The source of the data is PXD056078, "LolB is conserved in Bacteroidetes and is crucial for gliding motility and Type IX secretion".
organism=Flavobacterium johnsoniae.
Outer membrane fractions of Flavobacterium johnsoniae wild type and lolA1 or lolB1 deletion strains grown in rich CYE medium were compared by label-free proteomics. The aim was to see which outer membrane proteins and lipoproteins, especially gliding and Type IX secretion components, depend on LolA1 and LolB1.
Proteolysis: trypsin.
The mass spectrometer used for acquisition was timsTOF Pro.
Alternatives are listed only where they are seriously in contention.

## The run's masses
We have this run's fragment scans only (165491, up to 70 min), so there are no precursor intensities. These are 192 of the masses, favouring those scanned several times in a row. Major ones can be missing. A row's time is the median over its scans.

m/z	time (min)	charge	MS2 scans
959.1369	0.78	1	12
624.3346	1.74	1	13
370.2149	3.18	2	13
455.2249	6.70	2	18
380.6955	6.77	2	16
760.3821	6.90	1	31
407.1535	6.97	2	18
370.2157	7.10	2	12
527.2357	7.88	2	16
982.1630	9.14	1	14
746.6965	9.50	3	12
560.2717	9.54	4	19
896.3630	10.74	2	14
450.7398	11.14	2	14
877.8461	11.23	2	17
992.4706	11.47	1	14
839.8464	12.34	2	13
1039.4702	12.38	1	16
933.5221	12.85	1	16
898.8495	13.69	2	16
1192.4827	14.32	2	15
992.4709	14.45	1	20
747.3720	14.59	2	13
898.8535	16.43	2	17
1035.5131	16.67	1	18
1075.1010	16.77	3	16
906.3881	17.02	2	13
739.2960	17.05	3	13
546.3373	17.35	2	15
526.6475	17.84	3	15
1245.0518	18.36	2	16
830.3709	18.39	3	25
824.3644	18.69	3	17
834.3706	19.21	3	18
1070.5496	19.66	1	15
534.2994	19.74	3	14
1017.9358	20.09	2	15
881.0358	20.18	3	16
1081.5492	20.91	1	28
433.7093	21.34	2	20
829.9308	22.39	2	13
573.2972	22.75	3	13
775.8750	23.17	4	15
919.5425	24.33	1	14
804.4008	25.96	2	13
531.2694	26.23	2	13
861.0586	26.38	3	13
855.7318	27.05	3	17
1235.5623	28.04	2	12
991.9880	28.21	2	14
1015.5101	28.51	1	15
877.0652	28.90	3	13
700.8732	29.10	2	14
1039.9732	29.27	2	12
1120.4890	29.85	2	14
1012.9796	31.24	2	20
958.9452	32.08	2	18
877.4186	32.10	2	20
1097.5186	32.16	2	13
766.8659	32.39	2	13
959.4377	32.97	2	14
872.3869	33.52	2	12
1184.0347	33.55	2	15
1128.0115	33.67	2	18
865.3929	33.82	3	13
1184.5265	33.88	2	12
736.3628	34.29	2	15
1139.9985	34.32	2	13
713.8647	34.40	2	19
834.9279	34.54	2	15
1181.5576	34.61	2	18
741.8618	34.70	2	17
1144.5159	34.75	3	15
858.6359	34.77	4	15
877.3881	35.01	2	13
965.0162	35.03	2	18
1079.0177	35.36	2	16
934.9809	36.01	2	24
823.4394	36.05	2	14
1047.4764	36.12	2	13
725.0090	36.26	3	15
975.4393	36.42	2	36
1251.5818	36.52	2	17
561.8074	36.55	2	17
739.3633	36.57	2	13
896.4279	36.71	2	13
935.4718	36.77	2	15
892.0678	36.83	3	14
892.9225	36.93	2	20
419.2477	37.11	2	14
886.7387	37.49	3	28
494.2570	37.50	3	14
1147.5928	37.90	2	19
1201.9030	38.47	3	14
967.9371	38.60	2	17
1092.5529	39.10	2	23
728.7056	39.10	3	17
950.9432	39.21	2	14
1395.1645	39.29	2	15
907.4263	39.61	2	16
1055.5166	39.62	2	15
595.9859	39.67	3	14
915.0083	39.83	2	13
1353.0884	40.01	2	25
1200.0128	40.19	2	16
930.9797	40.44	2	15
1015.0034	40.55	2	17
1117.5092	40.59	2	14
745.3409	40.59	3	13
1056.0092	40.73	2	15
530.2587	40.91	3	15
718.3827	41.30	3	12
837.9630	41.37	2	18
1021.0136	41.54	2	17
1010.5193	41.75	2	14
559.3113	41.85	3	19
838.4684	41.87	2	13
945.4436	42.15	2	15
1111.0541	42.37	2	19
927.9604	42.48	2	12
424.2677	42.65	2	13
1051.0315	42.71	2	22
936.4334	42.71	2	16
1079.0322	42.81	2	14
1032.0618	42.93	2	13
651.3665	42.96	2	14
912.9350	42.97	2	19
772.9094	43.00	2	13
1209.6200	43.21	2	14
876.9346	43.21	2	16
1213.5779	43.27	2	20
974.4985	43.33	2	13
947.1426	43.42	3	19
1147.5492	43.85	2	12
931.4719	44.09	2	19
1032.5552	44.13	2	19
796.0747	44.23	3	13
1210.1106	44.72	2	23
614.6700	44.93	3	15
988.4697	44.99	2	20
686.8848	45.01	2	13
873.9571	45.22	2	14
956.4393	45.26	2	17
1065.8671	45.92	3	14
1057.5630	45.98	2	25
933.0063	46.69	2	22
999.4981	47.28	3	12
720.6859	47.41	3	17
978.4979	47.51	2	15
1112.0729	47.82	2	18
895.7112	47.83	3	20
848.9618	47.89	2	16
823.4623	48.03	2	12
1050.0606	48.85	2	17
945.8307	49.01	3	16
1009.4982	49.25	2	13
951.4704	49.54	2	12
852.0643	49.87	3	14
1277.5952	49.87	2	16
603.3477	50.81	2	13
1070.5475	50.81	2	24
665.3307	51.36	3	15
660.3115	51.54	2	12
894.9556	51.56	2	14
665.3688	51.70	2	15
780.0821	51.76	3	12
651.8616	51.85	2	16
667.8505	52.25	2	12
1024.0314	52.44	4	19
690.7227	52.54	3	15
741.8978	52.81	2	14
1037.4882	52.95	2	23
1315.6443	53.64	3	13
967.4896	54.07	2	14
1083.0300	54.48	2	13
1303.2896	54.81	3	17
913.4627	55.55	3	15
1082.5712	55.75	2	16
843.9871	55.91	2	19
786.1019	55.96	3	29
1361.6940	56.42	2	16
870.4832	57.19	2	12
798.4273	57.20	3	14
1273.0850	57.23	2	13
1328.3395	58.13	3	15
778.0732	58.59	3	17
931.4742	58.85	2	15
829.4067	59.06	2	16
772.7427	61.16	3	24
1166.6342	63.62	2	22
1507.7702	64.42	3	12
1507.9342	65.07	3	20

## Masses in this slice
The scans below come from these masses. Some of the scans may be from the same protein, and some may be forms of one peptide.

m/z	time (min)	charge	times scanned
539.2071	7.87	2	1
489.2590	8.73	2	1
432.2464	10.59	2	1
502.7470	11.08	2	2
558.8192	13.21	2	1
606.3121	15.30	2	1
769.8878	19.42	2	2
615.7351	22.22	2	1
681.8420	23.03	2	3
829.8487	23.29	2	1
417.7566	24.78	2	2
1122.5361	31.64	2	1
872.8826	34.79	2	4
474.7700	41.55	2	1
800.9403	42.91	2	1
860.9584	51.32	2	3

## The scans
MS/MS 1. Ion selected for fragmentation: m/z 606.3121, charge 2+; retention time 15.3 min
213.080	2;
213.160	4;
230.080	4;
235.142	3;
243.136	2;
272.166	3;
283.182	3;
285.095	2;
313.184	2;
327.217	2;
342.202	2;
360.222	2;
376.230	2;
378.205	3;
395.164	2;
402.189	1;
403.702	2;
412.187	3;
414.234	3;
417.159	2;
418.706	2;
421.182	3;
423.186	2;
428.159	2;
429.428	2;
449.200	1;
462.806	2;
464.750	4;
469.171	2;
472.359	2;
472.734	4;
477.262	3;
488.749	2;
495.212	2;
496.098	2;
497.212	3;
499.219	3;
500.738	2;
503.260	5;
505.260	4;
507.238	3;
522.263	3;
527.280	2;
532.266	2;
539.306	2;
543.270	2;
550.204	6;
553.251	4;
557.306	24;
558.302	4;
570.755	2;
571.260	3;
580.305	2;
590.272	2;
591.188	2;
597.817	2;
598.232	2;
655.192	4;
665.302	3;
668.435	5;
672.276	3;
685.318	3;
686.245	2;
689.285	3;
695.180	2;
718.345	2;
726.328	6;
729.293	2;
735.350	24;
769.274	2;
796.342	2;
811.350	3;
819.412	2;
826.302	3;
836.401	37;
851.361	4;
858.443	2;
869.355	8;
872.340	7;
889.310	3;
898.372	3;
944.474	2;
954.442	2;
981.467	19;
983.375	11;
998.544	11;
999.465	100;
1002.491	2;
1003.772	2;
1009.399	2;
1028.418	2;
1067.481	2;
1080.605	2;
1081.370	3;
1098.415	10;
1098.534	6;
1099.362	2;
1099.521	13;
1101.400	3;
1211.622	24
Potential peptides:
#1 IVYTETQTEK - firm, 99%
Source protein: Methyltransferase domain-containing protein (SAMN05444388_101422, A0A1M5GI37)
Peak labels: 999.465 (y8) | 836.401 (y7) | 1211.622 (parent) | 735.350 (y6) | 981.467 (y8-H2O) | 1098.534 (y9) | 213.160 (b2) | 505.260 (y4) | 477.262 (b4) | 418.706 (y7++) | 376.230 (b3) | 495.212 (int. YTET)

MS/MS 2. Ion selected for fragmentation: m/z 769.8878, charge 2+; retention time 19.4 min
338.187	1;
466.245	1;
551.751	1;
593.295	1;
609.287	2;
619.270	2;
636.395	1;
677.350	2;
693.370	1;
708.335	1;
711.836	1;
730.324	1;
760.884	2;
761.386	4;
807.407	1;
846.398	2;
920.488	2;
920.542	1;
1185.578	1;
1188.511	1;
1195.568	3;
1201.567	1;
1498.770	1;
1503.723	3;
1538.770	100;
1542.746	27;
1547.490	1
Potential peptides:
#1 HSIQNLNISNENR - good, 90%
Source protein: Methyltransferase domain-containing protein (SAMN05444388_101422, A0A1M5GI37)
Peak labels: 761.386 (parent-NH3++) | 760.884 (parent-H2O++) | 619.270 (y5) | 846.398 (y7) | 920.488 (b8) | 693.370 (b6) | 807.407 (b7) | 466.245 (b4) | 338.187 (b3)

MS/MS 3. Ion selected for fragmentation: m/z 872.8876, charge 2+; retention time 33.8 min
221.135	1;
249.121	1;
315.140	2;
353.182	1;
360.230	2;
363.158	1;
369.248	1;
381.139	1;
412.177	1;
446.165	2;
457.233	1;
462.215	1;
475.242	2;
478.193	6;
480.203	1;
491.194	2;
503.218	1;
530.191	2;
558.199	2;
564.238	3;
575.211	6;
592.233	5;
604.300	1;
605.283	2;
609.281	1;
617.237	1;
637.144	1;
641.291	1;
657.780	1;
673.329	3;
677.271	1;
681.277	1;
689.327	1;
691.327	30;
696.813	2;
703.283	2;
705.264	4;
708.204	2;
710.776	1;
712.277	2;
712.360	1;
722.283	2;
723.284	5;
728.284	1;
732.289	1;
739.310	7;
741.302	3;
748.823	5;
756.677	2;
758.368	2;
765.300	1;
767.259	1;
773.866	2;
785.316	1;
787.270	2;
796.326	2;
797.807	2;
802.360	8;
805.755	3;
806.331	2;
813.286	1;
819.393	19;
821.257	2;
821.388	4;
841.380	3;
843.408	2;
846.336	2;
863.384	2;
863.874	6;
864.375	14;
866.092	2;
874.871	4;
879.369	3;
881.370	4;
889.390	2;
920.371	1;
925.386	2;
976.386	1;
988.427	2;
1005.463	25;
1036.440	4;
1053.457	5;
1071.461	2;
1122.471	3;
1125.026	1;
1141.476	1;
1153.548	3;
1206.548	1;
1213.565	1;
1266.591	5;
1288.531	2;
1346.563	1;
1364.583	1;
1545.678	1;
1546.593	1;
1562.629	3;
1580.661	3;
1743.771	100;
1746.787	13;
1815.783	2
Potential peptides: unidentified
Several fragments fit a peptide of similar m/z: FTNDNFWQSEDNVK, 2+, precursor 872.38. Ions: 249.121 (b2) | 478.193 (b4) | 592.233 (b5) | 691.327 (y6) | 739.310 (b6) | 925.386 (b7) | 1005.463 (y8)

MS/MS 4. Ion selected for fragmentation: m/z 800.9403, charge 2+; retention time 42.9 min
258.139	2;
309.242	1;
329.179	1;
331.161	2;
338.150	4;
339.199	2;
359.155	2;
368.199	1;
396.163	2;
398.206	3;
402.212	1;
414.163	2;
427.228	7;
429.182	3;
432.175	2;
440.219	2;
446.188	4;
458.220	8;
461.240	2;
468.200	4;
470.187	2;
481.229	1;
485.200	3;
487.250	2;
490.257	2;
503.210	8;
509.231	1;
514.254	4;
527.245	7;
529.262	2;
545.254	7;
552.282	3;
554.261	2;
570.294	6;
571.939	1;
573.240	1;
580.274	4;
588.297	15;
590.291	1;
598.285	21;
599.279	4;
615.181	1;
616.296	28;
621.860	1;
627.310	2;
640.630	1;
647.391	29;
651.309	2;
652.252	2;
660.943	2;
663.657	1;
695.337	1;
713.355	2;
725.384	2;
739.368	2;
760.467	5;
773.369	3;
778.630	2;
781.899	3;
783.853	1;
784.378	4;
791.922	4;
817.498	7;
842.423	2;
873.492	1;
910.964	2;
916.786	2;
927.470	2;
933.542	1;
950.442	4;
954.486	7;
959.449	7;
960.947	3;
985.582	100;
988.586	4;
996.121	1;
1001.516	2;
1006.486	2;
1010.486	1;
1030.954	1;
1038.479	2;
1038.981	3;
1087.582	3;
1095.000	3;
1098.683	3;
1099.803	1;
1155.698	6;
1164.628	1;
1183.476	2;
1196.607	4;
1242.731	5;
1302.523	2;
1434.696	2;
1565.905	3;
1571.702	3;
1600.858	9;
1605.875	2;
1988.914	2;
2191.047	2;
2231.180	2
Potential peptides:
#1 ASAESGLPAGIPIVYR - firm, 99%
Source protein: Xylulokinase (SAMN05444388_12210, A0A1M5W1D5)
Peak labels: 985.582 (y9) | 647.391 (y5) | 616.296 (b7) | 598.285 (b7-H2O) | 588.297 (a7) | 503.210 (b6) | 817.498 (y7) | 954.486 (b11) | 1155.698 (y11) | 760.467 (y6) | 1242.731 (y12) | 446.188 (b5) | 791.922 (parent-H2O++) | 784.378 (b9) | 1098.683 (y10) | 485.200 (b6-H2O) | 359.155 (b4) | 713.355 (b8) | 331.161 (a4) | 1164.628 (b13) | 695.337 (b8-H2O) | 621.860 (y12++)

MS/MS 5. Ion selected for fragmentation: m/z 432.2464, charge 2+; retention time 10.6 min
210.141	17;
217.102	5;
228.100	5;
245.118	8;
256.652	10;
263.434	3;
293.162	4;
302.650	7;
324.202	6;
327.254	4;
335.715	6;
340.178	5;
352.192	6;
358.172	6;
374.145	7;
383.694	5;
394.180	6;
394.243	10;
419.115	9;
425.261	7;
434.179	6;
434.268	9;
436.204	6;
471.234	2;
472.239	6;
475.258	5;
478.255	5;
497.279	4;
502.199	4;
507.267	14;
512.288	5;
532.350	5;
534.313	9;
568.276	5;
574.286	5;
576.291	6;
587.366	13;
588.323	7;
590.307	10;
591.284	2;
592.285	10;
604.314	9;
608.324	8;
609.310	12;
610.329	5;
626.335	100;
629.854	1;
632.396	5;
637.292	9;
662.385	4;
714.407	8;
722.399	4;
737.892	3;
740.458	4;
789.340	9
Potential peptides: not identified

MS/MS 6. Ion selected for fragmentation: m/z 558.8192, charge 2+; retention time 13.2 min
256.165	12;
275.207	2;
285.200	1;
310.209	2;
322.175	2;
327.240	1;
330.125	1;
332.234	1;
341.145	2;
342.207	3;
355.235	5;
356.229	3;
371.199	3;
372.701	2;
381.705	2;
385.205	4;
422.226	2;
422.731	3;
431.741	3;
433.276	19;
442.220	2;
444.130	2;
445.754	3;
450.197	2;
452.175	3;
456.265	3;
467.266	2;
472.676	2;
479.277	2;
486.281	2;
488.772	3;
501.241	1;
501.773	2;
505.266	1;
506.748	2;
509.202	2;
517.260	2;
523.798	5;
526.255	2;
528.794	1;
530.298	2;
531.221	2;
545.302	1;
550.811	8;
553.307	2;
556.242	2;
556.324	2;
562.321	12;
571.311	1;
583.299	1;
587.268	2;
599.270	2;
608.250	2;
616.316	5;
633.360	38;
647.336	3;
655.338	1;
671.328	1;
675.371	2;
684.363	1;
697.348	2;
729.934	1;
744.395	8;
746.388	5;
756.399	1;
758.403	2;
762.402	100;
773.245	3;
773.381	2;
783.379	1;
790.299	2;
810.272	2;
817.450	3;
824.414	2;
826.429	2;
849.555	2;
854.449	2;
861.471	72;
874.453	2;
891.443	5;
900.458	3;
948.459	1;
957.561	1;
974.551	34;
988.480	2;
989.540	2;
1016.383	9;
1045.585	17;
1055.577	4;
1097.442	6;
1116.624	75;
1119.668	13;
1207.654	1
Potential peptides:
#1 AALVEAETGKK - fair, 70%
#2 AAIVEAETGKK - speculative, 30%
These differ only by I and L, which have the same mass.
Source protein: Xylulokinase (SAMN05444388_12210, A0A1M5W1D5)
Peak labels (best match): 762.402 (y7) | 1116.624 (parent) | 861.471 (y8) | 633.360 (y6) | 974.551 (y9) | 433.276 (y4) | 1045.585 (y10) | 256.165 (b3) | 562.321 (y5) | 744.395 (y7-H2O) | 355.235 (b4) | 422.731 (y8-NH3++) | 372.701 (y7-H2O++) | 381.705 (y7++) | 422.226 (y8-H2O++) | 824.414 (b9-H2O) | 275.207 (y2) | 327.240 (a4) | 545.302 (y5-NH3) | 684.363 (b7) | 332.234 (y3)

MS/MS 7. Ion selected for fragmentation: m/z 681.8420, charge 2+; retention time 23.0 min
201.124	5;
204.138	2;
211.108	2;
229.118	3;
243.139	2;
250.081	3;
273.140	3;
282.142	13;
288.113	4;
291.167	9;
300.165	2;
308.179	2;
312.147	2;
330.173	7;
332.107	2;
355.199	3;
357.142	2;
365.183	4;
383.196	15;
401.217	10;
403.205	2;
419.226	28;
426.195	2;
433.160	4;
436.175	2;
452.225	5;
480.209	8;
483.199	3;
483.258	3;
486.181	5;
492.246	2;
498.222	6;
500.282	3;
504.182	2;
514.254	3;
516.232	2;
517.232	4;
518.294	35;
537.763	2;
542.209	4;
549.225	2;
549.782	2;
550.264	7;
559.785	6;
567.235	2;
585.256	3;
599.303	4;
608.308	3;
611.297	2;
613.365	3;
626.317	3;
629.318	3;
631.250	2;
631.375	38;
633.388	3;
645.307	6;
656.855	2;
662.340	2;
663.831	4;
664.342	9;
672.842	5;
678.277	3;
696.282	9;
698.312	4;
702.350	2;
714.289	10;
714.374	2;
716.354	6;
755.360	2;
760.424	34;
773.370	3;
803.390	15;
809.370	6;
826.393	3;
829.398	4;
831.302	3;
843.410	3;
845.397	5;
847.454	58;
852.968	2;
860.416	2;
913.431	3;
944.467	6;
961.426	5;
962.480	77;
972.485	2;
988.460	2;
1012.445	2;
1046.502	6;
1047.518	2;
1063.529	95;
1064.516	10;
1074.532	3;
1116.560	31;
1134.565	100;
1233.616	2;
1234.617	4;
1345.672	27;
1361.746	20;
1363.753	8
Potential peptides: no confident match

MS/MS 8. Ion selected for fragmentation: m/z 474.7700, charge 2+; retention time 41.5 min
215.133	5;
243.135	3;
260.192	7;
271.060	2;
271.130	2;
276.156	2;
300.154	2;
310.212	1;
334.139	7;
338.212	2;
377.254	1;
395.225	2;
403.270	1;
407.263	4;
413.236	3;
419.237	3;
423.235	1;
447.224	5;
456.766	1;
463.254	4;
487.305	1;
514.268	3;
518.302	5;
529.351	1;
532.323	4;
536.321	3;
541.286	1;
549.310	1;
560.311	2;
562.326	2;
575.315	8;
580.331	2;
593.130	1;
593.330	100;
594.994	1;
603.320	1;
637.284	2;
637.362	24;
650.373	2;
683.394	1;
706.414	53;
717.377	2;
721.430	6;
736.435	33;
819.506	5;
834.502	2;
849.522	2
Potential peptides:
#1 ELIGEFLK - good, 90%
Source protein: DNA mismatch repair protein MutS domain protein (Fjoh_2913, A5FFT2)
Peak labels: 593.330 (y5) | 706.414 (y6) | 575.315 (y5-H2O) | 334.139 (int. GEF) | 260.192 (y2) | 447.224 (int. IGEF) | 518.302 (y4-H2O) | 819.506 (y7) | 407.263 (y3) | 243.135 (b2) | 413.236 (b4) | 395.225 (b4-H2O) | 338.212 (b3-H2O) | 300.154 (int. IGE)

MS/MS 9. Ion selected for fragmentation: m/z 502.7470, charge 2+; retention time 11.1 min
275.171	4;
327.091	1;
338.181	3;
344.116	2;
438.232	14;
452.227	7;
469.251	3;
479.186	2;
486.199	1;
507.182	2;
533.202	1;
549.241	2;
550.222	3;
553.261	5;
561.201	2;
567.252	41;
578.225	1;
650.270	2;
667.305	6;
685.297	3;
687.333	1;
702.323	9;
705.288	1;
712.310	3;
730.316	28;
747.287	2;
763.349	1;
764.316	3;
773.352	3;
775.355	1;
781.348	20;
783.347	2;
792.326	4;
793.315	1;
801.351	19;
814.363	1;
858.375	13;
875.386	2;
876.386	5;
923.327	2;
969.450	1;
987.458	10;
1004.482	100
Potential peptides: not identified

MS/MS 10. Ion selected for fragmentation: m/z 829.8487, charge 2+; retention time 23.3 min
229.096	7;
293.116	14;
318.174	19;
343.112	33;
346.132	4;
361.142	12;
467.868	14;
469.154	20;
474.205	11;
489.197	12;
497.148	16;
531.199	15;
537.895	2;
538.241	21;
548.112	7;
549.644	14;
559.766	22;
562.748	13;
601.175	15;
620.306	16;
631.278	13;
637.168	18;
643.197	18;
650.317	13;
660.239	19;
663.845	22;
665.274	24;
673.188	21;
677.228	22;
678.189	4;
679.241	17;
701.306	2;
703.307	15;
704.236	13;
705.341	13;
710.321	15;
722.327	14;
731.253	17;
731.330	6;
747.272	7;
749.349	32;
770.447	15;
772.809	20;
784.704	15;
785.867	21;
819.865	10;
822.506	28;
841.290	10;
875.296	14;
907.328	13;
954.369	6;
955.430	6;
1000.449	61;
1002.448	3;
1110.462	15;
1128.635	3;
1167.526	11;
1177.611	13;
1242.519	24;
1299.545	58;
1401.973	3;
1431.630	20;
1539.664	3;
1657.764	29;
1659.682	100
Potential peptides:
#1 NNMGNESYEVMNEK - firm, 99%
Source protein: Xylulokinase (SAMN05444388_12210, A0A1M5W1D5)
Peak labels: 1299.545 (y11) | 343.112 (b3-NH3) | 749.349 (y6) | 1242.519 (y10) | 772.809 (y13++) | 660.239 (b6) | 620.306 (y5) | 531.199 (b5) | 1110.462 (y9-H2O) | 747.272 (b7) | 229.096 (b2) | 731.330 (y6-H2O)

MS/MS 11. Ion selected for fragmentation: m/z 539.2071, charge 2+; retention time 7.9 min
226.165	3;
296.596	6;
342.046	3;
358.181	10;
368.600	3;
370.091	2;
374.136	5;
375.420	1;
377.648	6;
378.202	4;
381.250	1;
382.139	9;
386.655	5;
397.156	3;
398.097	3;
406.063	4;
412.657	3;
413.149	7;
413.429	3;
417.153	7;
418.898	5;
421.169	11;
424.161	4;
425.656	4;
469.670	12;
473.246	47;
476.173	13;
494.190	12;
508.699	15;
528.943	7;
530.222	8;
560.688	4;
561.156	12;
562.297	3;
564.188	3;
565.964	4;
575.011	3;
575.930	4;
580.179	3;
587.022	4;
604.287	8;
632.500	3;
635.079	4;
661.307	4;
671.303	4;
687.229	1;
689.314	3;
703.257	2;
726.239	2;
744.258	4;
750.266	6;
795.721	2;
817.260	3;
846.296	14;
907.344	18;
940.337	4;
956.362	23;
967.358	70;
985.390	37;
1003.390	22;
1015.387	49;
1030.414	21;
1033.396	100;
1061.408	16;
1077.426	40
Potential peptides: unassigned

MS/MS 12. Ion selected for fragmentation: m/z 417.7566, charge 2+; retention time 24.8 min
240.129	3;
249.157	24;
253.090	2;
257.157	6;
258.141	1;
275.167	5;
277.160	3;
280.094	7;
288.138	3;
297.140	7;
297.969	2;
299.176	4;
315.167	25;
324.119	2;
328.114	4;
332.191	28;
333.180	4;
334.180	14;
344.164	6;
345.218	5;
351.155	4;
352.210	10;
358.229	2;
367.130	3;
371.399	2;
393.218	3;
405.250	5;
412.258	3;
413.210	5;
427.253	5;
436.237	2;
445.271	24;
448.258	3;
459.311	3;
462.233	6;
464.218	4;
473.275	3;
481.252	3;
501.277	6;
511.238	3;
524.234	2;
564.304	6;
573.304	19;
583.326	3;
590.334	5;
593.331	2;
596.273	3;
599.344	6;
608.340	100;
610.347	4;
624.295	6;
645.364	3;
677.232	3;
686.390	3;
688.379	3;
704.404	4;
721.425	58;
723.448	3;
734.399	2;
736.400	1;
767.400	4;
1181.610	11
Potential peptides:
#1 IIYIGQK - firm, 99%
Source protein: DNA mismatch repair protein MutS domain protein (Fjoh_2913, A5FFT2)
Peak labels: 608.340 (y5) | 721.425 (y6) | 332.191 (y3) | 315.167 (y3-NH3) | 445.271 (y4) | 257.157 (y2-H2O) | 462.233 (int. YIGQ) | 275.167 (y2) | 704.404 (y6-NH3) | 258.141 (y2-NH3)

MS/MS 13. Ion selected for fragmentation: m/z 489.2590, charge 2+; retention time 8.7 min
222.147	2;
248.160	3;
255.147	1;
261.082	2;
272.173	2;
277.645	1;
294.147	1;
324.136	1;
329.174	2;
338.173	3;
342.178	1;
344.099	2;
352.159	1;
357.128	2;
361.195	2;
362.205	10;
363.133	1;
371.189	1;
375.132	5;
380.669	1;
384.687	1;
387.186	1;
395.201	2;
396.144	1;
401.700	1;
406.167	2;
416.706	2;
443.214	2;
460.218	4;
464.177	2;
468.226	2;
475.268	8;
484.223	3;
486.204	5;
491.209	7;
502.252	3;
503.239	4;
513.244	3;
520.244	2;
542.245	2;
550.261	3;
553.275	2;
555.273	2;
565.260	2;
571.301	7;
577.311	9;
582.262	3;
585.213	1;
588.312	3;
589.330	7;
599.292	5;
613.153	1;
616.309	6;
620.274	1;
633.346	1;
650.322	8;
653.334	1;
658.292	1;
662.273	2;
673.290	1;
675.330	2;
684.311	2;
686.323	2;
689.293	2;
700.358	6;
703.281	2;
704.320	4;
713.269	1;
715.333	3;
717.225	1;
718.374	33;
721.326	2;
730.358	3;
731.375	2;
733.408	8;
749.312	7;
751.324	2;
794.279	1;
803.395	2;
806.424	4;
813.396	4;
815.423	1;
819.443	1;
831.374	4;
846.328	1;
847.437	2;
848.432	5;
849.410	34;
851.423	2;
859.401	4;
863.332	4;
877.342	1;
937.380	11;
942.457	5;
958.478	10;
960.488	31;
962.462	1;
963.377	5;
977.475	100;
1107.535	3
Potential peptides:
#1 KMENINTK - firm, 99%
Source protein: DNA mismatch repair protein MutS domain protein (Fjoh_2913, A5FFT2)
Peak labels: 849.410 (y7) | 718.374 (y6) | 362.205 (y3) | 589.330 (y5) | 700.358 (y6-H2O) | 616.309 (b5) | 375.132 (int. MEN) | 486.204 (b4-NH3) | 599.292 (b5-NH3) | 813.396 (b7-H2O) | 730.358 (b6) | 248.160 (y2) | 361.195 (a3) | 342.178 (int. NIN)

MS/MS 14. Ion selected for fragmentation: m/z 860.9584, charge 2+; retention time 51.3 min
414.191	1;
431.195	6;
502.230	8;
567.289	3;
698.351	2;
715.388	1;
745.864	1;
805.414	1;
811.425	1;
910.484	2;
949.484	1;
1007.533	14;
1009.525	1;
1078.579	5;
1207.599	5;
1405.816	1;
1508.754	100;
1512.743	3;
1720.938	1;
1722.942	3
Potential peptides: unidentified

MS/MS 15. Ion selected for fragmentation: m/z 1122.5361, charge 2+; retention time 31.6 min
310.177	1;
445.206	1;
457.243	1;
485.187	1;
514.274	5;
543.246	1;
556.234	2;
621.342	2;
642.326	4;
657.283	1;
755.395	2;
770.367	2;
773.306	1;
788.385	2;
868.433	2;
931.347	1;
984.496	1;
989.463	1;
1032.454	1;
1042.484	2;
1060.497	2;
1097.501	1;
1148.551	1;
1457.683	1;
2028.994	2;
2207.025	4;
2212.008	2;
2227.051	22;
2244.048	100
Potential peptides:
#1 NTQTETLNSASNNNLQGFYK - firm, 99%
Source protein: Hypothetical lipoprotein (Fjoh_3272, A5FET3)
Peak labels: 514.274 (y4) | 642.326 (y5) | 770.367 (b7-H2O) | 2028.994 (y18) | 556.234 (b5-H2O) | 788.385 (b7) | 1060.497 (b10) | 755.395 (y6) | 1042.484 (b10-H2O) | 989.463 (b9) | 457.243 (y3) | 657.283 (b6-H2O) | 310.177 (y2) | 445.206 (b4)

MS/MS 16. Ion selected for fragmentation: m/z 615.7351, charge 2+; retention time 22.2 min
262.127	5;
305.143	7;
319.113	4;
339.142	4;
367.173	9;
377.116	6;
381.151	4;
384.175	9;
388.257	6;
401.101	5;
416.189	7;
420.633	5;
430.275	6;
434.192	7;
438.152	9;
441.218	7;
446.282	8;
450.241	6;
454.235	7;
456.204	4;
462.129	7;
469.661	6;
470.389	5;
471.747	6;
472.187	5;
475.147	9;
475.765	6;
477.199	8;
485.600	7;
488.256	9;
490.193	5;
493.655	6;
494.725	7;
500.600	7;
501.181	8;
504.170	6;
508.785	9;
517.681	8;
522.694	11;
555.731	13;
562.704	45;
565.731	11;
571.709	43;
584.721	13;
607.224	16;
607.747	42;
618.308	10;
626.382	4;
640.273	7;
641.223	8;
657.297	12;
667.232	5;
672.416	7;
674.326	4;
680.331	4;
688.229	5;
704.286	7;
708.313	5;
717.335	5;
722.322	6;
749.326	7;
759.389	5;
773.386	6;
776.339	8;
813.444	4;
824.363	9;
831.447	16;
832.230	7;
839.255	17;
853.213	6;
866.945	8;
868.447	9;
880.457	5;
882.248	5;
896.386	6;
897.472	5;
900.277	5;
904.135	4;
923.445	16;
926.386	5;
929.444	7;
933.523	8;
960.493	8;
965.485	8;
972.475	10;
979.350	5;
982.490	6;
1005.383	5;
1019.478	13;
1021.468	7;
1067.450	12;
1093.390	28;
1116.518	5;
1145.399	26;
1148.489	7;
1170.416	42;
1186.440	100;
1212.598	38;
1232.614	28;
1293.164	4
Potential peptides: unidentified

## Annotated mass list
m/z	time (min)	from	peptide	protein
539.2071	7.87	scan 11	no label	-
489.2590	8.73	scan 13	KMENINTK	DNA mismatch repair protein MutS domain protein (A5FFT2)
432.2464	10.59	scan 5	no label	-
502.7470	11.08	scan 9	no label	-
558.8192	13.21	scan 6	AALVEAETGKK (I or L uncertain)	Xylulokinase (A0A1M5W1D5)
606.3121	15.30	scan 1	IVYTETQTEK	Methyltransferase domain-containing protein (A0A1M5GI37)
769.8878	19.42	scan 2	HSIQNLNISNENR	Methyltransferase domain-containing protein (A0A1M5GI37)
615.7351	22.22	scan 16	no label	-
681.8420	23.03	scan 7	no label	-
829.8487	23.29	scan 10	NNMGNESYEVMNEK	Xylulokinase (A0A1M5W1D5)
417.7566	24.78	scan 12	IIYIGQK	DNA mismatch repair protein MutS domain protein (A5FFT2)
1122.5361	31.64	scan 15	NTQTETLNSASNNNLQGFYK	Hypothetical lipoprotein (A5FET3)
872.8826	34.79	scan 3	no label	-
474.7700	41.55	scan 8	ELIGEFLK	DNA mismatch repair protein MutS domain protein (A5FFT2)
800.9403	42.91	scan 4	ASAESGLPAGIPIVYR	Xylulokinase (A0A1M5W1D5)
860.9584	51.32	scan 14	no label	-

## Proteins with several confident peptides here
- Scans 1 and 2: 2 peptides of Methyltransferase domain-containing protein (SAMN05444388_101422, A0A1M5GI37). These scans cover residues 38-50 and 188-197 of its 217 residues.
- Scans 4, 6 and 10: 3 peptides of Xylulokinase (SAMN05444388_12210, A0A1M5W1D5). These scans cover residues 15-25, 224-239 and 315-328 of its 493 residues.
- Scans 8, 12 and 13: 3 peptides of DNA mismatch repair protein MutS domain protein (Fjoh_2913, A5FFT2). These scans cover residues 560-567, 585-591 and 607-614 of its 721 residues.